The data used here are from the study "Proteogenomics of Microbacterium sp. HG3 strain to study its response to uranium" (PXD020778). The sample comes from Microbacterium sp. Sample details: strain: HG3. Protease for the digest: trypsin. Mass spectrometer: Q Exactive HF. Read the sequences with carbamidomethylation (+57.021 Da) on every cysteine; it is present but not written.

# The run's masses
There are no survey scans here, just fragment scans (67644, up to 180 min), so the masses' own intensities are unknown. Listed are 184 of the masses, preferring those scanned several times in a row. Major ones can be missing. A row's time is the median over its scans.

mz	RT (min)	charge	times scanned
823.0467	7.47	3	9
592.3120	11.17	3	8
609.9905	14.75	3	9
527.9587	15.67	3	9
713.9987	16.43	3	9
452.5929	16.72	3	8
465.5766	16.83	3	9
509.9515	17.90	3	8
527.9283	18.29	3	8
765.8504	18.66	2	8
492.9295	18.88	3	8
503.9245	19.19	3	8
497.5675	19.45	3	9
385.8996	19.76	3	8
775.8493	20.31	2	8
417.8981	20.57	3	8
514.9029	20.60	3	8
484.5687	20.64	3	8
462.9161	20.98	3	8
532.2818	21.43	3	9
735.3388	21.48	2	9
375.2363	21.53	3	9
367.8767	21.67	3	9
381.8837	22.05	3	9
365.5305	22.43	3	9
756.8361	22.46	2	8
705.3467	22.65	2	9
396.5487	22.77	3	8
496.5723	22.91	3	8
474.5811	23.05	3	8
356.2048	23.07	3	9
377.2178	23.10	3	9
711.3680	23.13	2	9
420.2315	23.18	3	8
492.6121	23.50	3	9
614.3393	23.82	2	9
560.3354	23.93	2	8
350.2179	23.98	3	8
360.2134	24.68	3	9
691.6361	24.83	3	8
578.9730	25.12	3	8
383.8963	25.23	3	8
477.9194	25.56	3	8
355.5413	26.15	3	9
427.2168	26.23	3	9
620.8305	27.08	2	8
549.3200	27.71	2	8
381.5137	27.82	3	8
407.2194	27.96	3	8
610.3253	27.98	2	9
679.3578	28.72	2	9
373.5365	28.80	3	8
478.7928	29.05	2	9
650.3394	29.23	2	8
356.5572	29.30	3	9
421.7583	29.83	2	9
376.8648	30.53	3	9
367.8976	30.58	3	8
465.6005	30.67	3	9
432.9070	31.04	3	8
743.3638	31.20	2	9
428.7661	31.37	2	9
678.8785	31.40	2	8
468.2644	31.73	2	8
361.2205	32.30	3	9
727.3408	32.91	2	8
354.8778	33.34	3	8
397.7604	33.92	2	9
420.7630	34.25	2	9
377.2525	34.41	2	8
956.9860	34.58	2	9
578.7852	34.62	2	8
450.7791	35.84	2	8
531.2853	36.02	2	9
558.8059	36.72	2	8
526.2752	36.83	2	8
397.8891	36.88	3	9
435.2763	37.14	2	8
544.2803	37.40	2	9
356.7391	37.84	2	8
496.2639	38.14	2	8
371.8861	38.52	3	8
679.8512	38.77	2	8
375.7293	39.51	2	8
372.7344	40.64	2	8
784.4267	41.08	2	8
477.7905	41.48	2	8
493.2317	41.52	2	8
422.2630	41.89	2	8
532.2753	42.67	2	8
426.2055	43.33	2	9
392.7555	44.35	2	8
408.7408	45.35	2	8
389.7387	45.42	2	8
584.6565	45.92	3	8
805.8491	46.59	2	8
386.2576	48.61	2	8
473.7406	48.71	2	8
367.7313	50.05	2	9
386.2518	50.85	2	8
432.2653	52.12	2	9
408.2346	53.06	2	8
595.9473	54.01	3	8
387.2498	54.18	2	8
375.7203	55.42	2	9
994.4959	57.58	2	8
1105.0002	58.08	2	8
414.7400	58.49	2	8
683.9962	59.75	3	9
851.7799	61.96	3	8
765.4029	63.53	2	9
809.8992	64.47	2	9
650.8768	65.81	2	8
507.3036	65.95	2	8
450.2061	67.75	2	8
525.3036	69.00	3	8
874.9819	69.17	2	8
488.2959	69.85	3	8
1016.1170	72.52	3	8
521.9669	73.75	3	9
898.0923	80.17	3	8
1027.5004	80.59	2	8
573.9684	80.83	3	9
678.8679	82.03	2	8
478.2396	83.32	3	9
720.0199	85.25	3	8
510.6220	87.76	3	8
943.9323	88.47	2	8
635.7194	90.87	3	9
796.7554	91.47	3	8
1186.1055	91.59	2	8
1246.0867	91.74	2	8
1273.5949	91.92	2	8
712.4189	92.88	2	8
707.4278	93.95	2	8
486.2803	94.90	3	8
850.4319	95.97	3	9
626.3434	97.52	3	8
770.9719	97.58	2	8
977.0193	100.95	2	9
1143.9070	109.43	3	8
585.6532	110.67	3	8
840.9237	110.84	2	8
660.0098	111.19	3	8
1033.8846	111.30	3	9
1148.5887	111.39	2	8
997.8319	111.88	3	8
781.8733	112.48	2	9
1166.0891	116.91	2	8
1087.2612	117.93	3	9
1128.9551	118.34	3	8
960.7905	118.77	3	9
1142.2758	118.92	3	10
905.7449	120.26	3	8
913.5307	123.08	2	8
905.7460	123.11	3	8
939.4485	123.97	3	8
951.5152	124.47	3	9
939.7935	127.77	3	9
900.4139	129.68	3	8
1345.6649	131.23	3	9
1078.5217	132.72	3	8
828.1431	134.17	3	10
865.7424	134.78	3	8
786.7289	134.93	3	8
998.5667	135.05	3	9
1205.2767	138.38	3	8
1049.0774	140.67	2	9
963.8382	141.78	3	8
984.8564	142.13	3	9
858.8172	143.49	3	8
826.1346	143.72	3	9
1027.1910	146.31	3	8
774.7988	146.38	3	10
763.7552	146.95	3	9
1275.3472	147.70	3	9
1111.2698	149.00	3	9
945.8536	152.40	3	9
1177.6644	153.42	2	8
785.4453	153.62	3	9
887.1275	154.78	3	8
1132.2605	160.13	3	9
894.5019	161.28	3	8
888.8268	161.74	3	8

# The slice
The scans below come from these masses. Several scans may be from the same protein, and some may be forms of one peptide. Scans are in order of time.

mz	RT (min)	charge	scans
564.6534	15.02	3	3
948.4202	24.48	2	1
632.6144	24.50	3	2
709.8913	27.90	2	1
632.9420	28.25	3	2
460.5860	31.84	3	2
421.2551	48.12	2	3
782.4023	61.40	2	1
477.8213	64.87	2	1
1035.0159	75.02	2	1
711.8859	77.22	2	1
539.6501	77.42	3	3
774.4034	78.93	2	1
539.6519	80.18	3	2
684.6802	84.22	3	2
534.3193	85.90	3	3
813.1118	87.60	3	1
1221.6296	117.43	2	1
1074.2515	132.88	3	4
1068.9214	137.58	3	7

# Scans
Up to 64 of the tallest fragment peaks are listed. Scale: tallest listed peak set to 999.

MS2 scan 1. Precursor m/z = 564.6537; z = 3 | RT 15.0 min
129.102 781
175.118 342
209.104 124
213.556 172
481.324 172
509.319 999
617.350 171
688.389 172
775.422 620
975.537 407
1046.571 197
Call: RIPAAHASLSAGAWKR, very likely, 90%
Fragment assignments: 175.118 = y1; 209.104 = int(AH); 481.324 = a5; 509.319 = b5; 617.350 = y5; 688.389 = y6; 775.422 = y7; 975.537 = y9; 1046.571 = y10

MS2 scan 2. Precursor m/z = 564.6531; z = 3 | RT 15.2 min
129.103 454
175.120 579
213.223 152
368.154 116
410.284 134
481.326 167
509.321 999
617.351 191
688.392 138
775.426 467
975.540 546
The same precursor as scan 1 and at about the same time. The peaks in common include that scan's b5, y1, y5, y6, y7 and y9.
Call: RIPAAHASLSAGAWKR, very likely, 90%
Fragment assignments: 175.120 = y1; 481.326 = a5; 509.321 = b5; 617.351 = y5; 688.392 = y6; 775.426 = y7; 975.540 = y9

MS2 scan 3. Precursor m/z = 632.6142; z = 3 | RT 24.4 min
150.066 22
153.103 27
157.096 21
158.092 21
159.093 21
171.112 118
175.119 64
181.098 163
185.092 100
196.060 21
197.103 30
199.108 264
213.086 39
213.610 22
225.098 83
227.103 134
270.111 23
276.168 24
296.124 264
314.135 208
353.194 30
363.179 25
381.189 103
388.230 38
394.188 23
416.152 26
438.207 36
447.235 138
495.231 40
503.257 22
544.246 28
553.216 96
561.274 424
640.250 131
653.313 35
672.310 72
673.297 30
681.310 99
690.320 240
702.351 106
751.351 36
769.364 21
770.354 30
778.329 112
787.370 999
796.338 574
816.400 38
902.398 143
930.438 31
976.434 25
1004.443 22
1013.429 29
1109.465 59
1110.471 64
Call: GVSHGGWDPTDPENGNTR, near certain, 99%
Fragment assignments: 157.096 = b2; 158.092 = y1-NH3; 159.093 = imm W; 171.112 = int(PT-CO); 175.119 = y1; 181.098 = int(PT-H2O); 185.092 = int(DP-CO); 197.103 = int(SH-CO); 199.108 = int(PT); 213.086 = int(DP); 225.098 = int(SH); 227.103 = int(PE); 276.168 = y2; 296.124 = int(DPT-H2O); 314.135 = int(DPT); 353.194 = a4; 363.179 = b4-H2O; 381.189 = b4; 394.188 = y7++; 438.207 = b5; 447.235 = y4; 495.231 = b6; 544.246 = y5-NH3; 561.274 = y5; 653.313 = a7; 672.310 = y6-H2O; 673.297 = y6-NH3; 681.310 = b7; 690.320 = y6; 769.364 = y7-H2O; 778.329 = b8-H2O; 787.370 = y7; 796.338 = b8; 902.398 = y8; 976.434 = b10-H2O; 1109.465 = b11; 1110.471 = b11 M+1
Likely co-fragmented peptide: MGFNNAGADAAAR (2+), giving 388.230 = y4; 503.257 = y5; 702.351 = y8; 816.400 = y9; 930.438 = y10

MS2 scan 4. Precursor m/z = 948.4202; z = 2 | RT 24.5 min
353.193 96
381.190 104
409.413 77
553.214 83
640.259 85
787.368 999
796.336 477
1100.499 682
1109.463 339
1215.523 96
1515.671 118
Same neutral mass as scan 3, in a different charge state and at about the same time. The peaks in common include that scan's b4, b8, b11 and y7.
Call: GVSHGGWDPTDPENGNTR, toss-up, 60%; or something else, toss-up, 40%
Fragment assignments: 353.193 = a4; 381.190 = b4; 787.368 = y7; 796.336 = b8; 1100.499 = y10; 1109.463 = b11; 1215.523 = y11

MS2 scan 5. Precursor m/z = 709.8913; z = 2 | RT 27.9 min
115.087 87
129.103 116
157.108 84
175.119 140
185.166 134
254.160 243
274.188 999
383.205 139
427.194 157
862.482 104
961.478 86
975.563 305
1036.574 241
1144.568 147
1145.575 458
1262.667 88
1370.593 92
Call: RPEPSPVVLPGRD, very likely, 90%
Fragment assignments: 254.160 = b2; 383.205 = b3; 427.194 = y4-NH3; 862.482 = b8; 975.563 = b9; 1036.574 = y10; 1262.667 = y12

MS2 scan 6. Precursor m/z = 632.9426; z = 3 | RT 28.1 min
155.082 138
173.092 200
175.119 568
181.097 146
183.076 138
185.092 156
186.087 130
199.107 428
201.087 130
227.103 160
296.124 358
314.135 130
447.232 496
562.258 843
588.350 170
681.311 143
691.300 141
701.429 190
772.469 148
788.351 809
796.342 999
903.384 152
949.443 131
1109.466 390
Against scan 3, the neutral mass is about 0.99 Da heavier. The peaks in common include that scan's b7, b8, b11, y1 and y4. Shifted by that mass: scan 3's y5 to 562.258, y6 to 691.300, y7 to 788.351, y8 to 903.384.
Call: GVSHGGWDPTDPEN[+0.9840]GNTR, very likely, 90%
Fragment assignments: 175.119 = y1; 181.097 = int(PT-H2O); 199.107 = int(PT); 227.103 = int(PE); 296.124 = int(DPT-H2O); 314.135 = int(DPT); 447.232 = y4; 562.258 = y5; 681.311 = b7; 691.300 = y6; 788.351 = y7; 796.342 = b8; 903.384 = y8; 1109.466 = b11

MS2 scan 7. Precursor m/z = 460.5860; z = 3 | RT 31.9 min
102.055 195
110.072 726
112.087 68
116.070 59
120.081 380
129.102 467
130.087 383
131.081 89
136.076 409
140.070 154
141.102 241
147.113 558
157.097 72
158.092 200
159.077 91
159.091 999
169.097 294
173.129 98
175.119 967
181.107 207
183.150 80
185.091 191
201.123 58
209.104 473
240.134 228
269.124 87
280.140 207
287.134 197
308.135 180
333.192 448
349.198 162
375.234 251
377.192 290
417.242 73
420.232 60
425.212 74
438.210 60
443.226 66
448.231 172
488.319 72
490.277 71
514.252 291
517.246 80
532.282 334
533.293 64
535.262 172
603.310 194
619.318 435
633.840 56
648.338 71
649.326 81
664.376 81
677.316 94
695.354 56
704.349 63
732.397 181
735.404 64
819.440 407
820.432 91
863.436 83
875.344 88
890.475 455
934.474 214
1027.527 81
Call: IPAAHASLSAGAWK, very likely, 95%
Fragment assignments: 110.072 = imm H; 129.102 = y1-H2O; 130.087 = y1-NH3; 147.113 = y1; 159.091 = imm W; 183.150 = a2; 240.134 = int(PAA); 280.140 = int(AAH); 287.134 = int(SAGA); 333.192 = y2; 377.192 = int(PAAH); 448.231 = int(PAAHA); 490.277 = b5; 532.282 = y5; 535.262 = int(PAAHAS); 619.318 = y6; 633.840 = y13++; 648.338 = b7; 732.397 = y7; 819.440 = y8; 890.475 = y9; 1027.527 = y10

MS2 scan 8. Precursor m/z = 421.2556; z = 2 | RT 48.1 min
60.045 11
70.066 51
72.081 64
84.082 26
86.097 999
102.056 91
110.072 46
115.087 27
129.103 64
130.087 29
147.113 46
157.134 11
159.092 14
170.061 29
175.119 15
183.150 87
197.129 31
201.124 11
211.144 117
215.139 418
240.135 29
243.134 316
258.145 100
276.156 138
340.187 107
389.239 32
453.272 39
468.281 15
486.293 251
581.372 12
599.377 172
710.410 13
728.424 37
Call: LELPIEK, near certain, 99%
Fragment assignments: 70.066 = imm P; 84.082 = imm K-NH3; 86.097 = imm L/I; 102.056 = imm E; 129.103 = y1-H2O; 130.087 = y1-NH3; 147.113 = y1; 183.150 = int(LP-CO); 211.144 = int(LP); 215.139 = a2; 243.134 = b2; 258.145 = y2-H2O; 276.156 = y2; 340.187 = int(ELP); 389.239 = y3; 453.272 = b4; 468.281 = y4-H2O; 486.293 = y4; 581.372 = y5-H2O; 599.377 = y5; 710.410 = y6-H2O; 728.424 = y6

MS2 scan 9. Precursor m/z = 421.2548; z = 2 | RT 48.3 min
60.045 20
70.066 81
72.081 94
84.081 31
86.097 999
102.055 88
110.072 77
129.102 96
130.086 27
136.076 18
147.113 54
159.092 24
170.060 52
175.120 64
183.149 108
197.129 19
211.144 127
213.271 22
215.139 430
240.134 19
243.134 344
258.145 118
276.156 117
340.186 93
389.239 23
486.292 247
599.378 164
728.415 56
The same precursor as scan 8 and at about the same time. Shared peaks include scan 8's b2, y1, y2, y3, y4, y5 and y6.
Call: LELPIEK, near certain, 99%
Fragment assignments: 70.066 = imm P; 84.081 = imm K-NH3; 86.097 = imm L/I; 102.055 = imm E; 129.102 = y1-H2O; 130.086 = y1-NH3; 147.113 = y1; 183.149 = int(LP-CO); 211.144 = int(LP); 215.139 = a2; 243.134 = b2; 258.145 = y2-H2O; 276.156 = y2; 340.186 = int(ELP); 389.239 = y3; 486.292 = y4; 599.378 = y5; 728.415 = y6

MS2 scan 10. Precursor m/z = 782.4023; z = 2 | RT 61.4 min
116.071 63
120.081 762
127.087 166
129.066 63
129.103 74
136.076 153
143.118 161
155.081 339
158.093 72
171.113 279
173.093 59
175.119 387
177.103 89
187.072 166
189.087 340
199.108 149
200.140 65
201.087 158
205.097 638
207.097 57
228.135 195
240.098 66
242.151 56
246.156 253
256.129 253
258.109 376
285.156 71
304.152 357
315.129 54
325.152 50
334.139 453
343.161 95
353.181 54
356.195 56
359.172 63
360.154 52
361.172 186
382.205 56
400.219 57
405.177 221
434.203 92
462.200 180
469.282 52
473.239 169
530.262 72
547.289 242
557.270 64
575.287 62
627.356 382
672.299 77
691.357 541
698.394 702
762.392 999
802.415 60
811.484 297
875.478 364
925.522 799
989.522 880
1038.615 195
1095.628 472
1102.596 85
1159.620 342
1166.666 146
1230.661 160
Call: FGEAGINIAGM[+15.9949]QIAR, near certain, 99%
Fragment assignments: 120.081 = imm F; 129.066 = int(AG); 143.118 = int(GI-CO); 158.093 = y1-NH3; 171.113 = int(GI); 173.093 = int(EA-CO); 175.119 = y1; 177.103 = a2; 187.072 = int(GE); 200.140 = int(IN-CO); 201.087 = int(EA); 205.097 = b2; 228.135 = int(IN); 240.098 = int(GEA-H2O); 242.151 = int(QI); 246.156 = y2; 258.109 = int(GEA); 285.156 = int(GIN); 315.129 = int(GEAG); 334.139 = b3; 356.195 = int(AGIN); 405.177 = b4; 434.203 = a5; 462.200 = b5; 547.289 = a6; 557.270 = b6-H2O; 575.287 = b6; 627.356 = y6-CH4SO; 672.299 = b7-NH3; 691.357 = y6; 698.394 = y7-CH4SO; 762.392 = y7; 802.415 = b8; 811.484 = y8-CH4SO; 875.478 = y8; 925.522 = y9-CH4SO; 989.522 = y9; 1095.628 = y11-CH4SO; 1102.596 = y10; 1159.620 = y11; 1166.666 = y12-CH4SO; 1230.661 = y12

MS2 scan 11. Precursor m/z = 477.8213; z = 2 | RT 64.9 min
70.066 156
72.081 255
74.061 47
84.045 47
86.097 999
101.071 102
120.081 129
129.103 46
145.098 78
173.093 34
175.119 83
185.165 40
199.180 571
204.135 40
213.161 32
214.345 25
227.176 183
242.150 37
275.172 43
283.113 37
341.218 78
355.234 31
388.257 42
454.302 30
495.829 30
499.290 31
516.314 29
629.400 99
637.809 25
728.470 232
Call: LIVLQLAGK, near certain, 99%
Fragment assignments: 72.081 = imm V; 84.045 = imm Q-NH3; 86.097 = imm L/I; 101.071 = imm Q; 129.103 = y1-H2O; 185.165 = int(IV-CO); 199.180 = a2; 204.135 = y2; 213.161 = int(IV); 227.176 = b2; 242.150 = int(LQ); 275.172 = y3; 341.218 = int(VLQ); 355.234 = int(LQL); 388.257 = y4; 454.302 = int(IVLQ); 499.290 = y5-NH3; 516.314 = y5; 629.400 = y6; 728.470 = y7

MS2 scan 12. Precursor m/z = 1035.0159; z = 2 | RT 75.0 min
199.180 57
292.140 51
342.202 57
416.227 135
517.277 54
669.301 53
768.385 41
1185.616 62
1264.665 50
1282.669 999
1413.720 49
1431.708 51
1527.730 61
Call: LLDAEGGMPPVETELTPSGR, very likely, 90%
Fragment assignments: 199.180 = a2; 342.202 = b3; 416.227 = y4; 517.277 = y5; 1185.616 = y11; 1264.665 = y12-H2O; 1282.669 = y12; 1413.720 = y13; 1527.730 = y15

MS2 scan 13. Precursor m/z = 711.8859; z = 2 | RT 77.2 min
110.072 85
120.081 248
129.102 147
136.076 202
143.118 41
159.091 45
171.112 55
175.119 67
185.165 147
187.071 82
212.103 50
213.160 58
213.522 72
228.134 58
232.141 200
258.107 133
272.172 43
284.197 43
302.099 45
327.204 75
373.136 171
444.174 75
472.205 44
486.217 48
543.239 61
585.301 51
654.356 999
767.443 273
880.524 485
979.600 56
Call: ADADAVLLPPLDGR, near certain, 99%
Fragment assignments: 143.118 = int(AV-CO); 171.112 = int(AV); 175.119 = y1; 185.165 = int(VL-CO); 187.071 = b2; 213.160 = int(VL); 232.141 = y2; 258.107 = b3; 284.197 = int(AVL); 302.099 = int(DAD); 373.136 = b4; 444.174 = b5; 543.239 = b6; 654.356 = y6; 767.443 = y7; 880.524 = y8; 979.600 = y9

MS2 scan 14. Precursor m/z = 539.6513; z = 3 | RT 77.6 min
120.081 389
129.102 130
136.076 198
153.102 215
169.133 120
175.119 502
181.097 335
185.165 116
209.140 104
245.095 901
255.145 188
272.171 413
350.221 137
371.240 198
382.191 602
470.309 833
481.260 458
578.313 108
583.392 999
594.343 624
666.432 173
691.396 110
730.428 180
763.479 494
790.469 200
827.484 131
Call: MLHVLPVPM[+15.9949]IVVPR, near certain, 99%
Fragment assignments: 175.119 = y1; 245.095 = int(PM[+15.9949]); 255.145 = y2-NH3; 272.171 = y2; 350.221 = int(LHV); 371.240 = y3; 382.191 = b3; 470.309 = y4; 481.260 = b4; 583.392 = y5; 594.343 = b5; 666.432 = y6-CH4SO; 691.396 = b6; 730.428 = y6; 763.479 = y7-CH4SO; 790.469 = b7; 827.484 = y7

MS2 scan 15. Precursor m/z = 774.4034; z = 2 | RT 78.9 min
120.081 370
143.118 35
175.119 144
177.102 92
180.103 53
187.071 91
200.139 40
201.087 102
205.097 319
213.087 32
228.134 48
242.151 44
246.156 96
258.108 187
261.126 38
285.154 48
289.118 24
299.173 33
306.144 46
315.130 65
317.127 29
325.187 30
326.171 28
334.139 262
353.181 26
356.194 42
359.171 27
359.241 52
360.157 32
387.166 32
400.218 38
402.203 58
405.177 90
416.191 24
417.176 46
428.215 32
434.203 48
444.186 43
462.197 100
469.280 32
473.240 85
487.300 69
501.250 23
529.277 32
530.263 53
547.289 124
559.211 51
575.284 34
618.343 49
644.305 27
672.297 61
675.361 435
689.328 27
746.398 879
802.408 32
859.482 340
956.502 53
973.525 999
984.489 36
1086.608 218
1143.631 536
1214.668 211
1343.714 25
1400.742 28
Relative to scan 10, this peptide measures about 16.00 Da lighter. The peaks in common include that scan's b2, b3, b4, b5, b6, b8, y1 and y2. Shifted by that mass: that scan's y6 to 675.361, y7 to 746.398, y8 to 859.482, y9 to 973.525, y10 to 1086.608.
Call: FGEAGINIAGMQIAR, near certain, 99%
Fragment assignments: 120.081 = imm F; 175.119 = y1; 177.102 = a2; 187.071 = int(GE); 200.139 = int(IN-CO); 201.087 = int(EA); 205.097 = b2; 228.134 = int(IN); 242.151 = int(QI); 246.156 = y2; 258.108 = int(GEA); 285.154 = int(GIN); 299.173 = int(NIA); 306.144 = a3; 315.130 = int(GEAG); 317.127 = int(GMQ); 334.139 = b3; 356.194 = int(AGIN); 359.241 = y3; 387.166 = b4-H2O; 405.177 = b4; 434.203 = a5; 444.186 = b5-H2O; 462.197 = b5; 487.300 = y4; 547.289 = a6; 575.284 = b6; 618.343 = y5; 672.297 = b7-NH3; 675.361 = y6; 689.328 = b7; 746.398 = y7; 802.408 = b8; 859.482 = y8; 956.502 = y9-NH3; 973.525 = y9; 1086.608 = y10; 1143.631 = y11; 1214.668 = y12; 1343.714 = y13; 1400.742 = y14

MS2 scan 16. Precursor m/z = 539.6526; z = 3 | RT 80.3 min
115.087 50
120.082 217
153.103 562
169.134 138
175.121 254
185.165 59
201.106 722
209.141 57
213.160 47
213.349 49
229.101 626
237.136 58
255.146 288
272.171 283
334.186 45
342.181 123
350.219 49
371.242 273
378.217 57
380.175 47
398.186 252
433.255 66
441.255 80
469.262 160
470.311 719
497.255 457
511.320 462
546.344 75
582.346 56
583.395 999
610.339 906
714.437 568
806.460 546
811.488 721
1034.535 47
The same precursor as scan 14, but 3 min later. A modification may sit on another residue here, which would move the fragments between the two sites. Shared peaks include that scan's y1, y2, y3, y4 and y5.
Call: M[+15.9949]LHVLPVPMIVVPR, near certain, 99%
Fragment assignments: 175.121 = y1; 185.165 = int(VL-CO); 201.106 = int(PM-CO); 209.141 = int(HV-CO); 213.160 = int(VL); 229.101 = int(PM); 237.136 = int(HV); 255.146 = y2-NH3; 272.171 = y2; 334.186 = b3-CH4SO; 350.219 = int(LHV); 371.242 = y3; 380.175 = b3-H2O; 398.186 = b3; 433.255 = b4-CH4SO; 441.255 = int(VPMI); 469.262 = a4; 470.311 = y4; 497.255 = b4; 546.344 = b5-CH4SO; 582.346 = a5; 583.395 = y5; 610.339 = b5; 714.437 = y6; 806.460 = b7; 811.488 = y7

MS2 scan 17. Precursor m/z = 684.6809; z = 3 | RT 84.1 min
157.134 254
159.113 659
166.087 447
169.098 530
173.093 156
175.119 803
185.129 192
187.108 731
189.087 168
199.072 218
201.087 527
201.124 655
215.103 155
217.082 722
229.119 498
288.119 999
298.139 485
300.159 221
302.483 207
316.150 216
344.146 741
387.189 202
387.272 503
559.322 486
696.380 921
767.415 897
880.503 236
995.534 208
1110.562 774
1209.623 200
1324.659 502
Call: VSEAIDLDVDDLAHGDVLR, near certain, 99%
Fragment assignments: 157.134 = int(AI-CO); 159.113 = a2; 169.098 = b2-H2O; 173.093 = int(EA-CO); 175.119 = y1; 185.129 = int(AI); 187.108 = b2; 189.087 = int(SE-CO); 199.072 = int(SE-H2O); 201.087 = int(EA); 201.124 = int(ID-CO); 215.103 = int(DV); 217.082 = int(SE); 229.119 = int(ID); 288.119 = int(SEA); 298.139 = b3-H2O; 300.159 = int(AID); 316.150 = b3; 344.146 = int(DLD); 387.189 = b4; 387.272 = y3; 559.322 = y5; 696.380 = y6; 767.415 = y7; 880.503 = y8; 995.534 = y9; 1110.562 = y10; 1209.623 = y11; 1324.659 = y12

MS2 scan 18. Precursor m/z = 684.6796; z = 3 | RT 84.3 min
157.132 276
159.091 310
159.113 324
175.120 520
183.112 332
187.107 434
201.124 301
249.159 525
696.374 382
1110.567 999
The same precursor as scan 17 and at about the same time. Shared peaks include scan 17's b2, y1, y6 and y10.
Call: VSEAIDLDVDDLAHGDVLR, toss-up, 60%; or something else, toss-up, 40%
Fragment assignments: 159.113 = a2; 175.120 = y1; 187.107 = b2; 696.374 = y6; 1110.567 = y10

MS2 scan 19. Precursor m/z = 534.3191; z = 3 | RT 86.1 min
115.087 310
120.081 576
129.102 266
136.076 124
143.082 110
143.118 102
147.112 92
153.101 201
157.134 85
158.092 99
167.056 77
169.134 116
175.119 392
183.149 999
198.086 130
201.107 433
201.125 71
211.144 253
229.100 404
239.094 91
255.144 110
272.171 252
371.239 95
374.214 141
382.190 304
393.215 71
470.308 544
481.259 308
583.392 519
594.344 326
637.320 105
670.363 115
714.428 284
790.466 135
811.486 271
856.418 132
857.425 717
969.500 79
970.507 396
Against scan 14, the neutral mass is about 16.00 Da lighter. Shared peaks include scan 14's b4, b5, b7, y1, y2, y3, y4 and y5. Shifted by that mass: scan 14's y6 to 714.428, y7 to 811.486.
Call: MLHVLPVPMIVVPR, near certain, 99%
Fragment assignments: 158.092 = y1-NH3; 175.119 = y1; 255.144 = y2-NH3; 272.171 = y2; 371.239 = y3; 382.190 = b3; 470.308 = y4; 481.259 = b4; 583.392 = y5; 594.344 = b5; 714.428 = y6; 790.466 = b7; 811.486 = y7

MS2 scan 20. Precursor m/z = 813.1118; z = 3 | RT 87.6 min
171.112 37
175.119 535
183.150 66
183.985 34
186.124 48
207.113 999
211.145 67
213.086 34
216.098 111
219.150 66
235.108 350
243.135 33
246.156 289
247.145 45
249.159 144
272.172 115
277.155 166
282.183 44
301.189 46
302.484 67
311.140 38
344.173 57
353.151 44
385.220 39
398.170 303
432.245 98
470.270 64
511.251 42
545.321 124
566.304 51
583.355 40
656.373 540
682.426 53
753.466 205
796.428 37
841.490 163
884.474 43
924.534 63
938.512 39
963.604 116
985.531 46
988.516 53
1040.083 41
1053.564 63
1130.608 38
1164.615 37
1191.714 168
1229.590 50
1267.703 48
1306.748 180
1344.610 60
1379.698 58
Call: RLAELVAPLIDDETAREALWR, very likely, 90%
Fragment assignments: 175.119 = y1; 282.183 = int(APL); 344.173 = y2-NH3; 470.270 = b4; 545.321 = y4; 566.304 = y9++; 583.355 = b5; 682.426 = b6; 753.466 = b7; 884.474 = y7-NH3; 938.512 = b17-NH3++; 963.604 = b9; 985.531 = y8-NH3; 1191.714 = b11; 1229.590 = y10-NH3; 1306.748 = b12; 1344.610 = y11-NH3

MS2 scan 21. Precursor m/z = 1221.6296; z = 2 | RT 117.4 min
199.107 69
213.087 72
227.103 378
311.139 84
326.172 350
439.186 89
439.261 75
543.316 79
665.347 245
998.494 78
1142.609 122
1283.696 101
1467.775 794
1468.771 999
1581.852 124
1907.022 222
Call: YFPEPDLLPVEPSAELVEELR, toss-up, 60%; or something else, toss-up, 40%
Fragment assignments: 311.139 = b2; 326.172 = int(PDL); 665.347 = int(PEPDLL); 1142.609 = y10; 1467.775 = y13; 1468.771 = y13 M+1

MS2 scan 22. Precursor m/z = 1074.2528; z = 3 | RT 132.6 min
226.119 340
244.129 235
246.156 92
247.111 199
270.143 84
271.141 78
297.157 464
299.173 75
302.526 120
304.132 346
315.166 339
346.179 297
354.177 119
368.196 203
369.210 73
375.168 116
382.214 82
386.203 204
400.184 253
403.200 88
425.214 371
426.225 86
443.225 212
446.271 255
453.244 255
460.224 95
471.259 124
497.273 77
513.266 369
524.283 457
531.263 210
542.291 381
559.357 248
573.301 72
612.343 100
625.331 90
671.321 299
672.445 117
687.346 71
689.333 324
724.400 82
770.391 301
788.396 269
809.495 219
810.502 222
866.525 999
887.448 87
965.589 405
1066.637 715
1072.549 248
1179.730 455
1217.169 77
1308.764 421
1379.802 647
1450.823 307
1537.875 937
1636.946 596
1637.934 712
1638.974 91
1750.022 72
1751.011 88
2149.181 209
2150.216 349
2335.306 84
Call: AATAAGVM[+15.9949]VVNAPTSNIVSAAELTVGHILSLAR, near certain, 99%
Fragment assignments: 226.119 = b3-H2O; 244.129 = b3; 246.156 = y2; 247.111 = int(VM[+15.9949]); 270.143 = int(APT); 297.157 = b4-H2O; 299.173 = int(AAGV); 304.132 = int(GVM[+15.9949]); 315.166 = b4; 346.179 = int(VM[+15.9949]V); 368.196 = b5-H2O; 375.168 = int(AGVM[+15.9949]); 386.203 = b5; 400.184 = int(PTSN); 403.200 = int(GVM[+15.9949]V); 425.214 = b6-H2O; 443.225 = b6; 446.271 = y4; 460.224 = int(M[+15.9949]VVN); 513.266 = int(PTSNI); 524.283 = b7-H2O; 542.291 = b7; 559.357 = y5; 625.331 = b8-CH4SO; 671.321 = b8-H2O; 672.445 = y6; 689.333 = b8; 724.400 = b9-CH4SO; 770.391 = b9-H2O; 788.396 = b9; 809.495 = y7; 810.502 = y7 M+1; 866.525 = y8; 887.448 = b10; 965.589 = y9; 1066.637 = y10; 1072.549 = b12; 1179.730 = y11; 1217.169 = y24++; 1308.764 = y12; 1379.802 = y13; 1450.823 = y14; 1537.875 = y15; 1636.946 = y16; 1750.022 = y17; 1751.011 = y17 M+1; 2149.181 = y21

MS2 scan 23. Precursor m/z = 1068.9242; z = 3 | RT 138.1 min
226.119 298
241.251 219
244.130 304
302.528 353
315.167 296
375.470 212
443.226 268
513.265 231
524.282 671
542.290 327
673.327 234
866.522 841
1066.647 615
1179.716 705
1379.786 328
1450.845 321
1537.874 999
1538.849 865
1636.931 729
Compared with scan 22, this peptide measures about 15.99 Da lighter. The peaks in common include that scan's b7, y8, y10, y11, y13, y14, y15 and y16.
Call: AATAAGVMVVNAPTSNIVSAAELTVGHILSLAR, very likely, 90%
Fragment assignments: 226.119 = b3-H2O; 244.130 = b3; 315.167 = b4; 443.226 = b6; 513.265 = int(PTSNI); 524.282 = b7-H2O; 542.290 = b7; 673.327 = b8; 866.522 = y8; 1066.647 = y10; 1179.716 = y11; 1379.786 = y13; 1450.845 = y14; 1537.874 = y15; 1636.931 = y16

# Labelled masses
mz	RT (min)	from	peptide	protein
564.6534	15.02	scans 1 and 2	RIPAAHASLSAGAWKR	serA
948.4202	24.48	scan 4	GVSHGGWDPTDPENGNTR (uncertain)	-
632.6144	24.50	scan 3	GVSHGGWDPTDPENGNTR	-
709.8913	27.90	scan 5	RPEPSPVVLPGRD	-
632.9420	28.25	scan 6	GVSHGGWDPTDPEN[+0.9840]GNTR	-
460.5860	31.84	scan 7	IPAAHASLSAGAWK	serA
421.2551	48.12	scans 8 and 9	LELPIEK	serA
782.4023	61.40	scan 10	FGEAGINIAGM[+15.9949]QIAR	serA
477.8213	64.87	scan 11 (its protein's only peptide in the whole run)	LIVLQLAGK	ruvA (rests on one peptide)
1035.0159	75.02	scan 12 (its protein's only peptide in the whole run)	LLDAEGGMPPVETELTPSGR	Uncharacterized protein (A0ACD4BBR3) (rests on one peptide)
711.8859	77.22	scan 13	ADADAVLLPPLDGR	-
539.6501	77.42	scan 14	MLHVLPVPM[+15.9949]IVVPR	-
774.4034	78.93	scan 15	FGEAGINIAGMQIAR	serA
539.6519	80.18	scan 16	M[+15.9949]LHVLPVPMIVVPR	-
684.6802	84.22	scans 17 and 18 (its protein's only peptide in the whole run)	VSEAIDLDVDDLAHGDVLR	xerD (rests on one peptide)
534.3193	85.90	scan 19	MLHVLPVPMIVVPR	-
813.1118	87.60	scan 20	RLAELVAPLIDDETAREALWR	-
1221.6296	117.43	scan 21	YFPEPDLLPVEPSAELVEELR (uncertain)	-
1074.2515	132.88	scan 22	AATAAGVM[+15.9949]VVNAPTSNIVSAAELTVGHILSLAR	serA
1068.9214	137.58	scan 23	AATAAGVMVVNAPTSNIVSAAELTVGHILSLAR	serA

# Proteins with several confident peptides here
- Scans 1, 2, 7, 8, 9, 10, 15, 22 and 23: 5 peptides of Phosphoglycerate dehydrogenase (serA, A0ACD4B1K4, Microbacterium maritypicum). These scans cover residues 83-131, 451-457 and 478-492 of its 534 residues.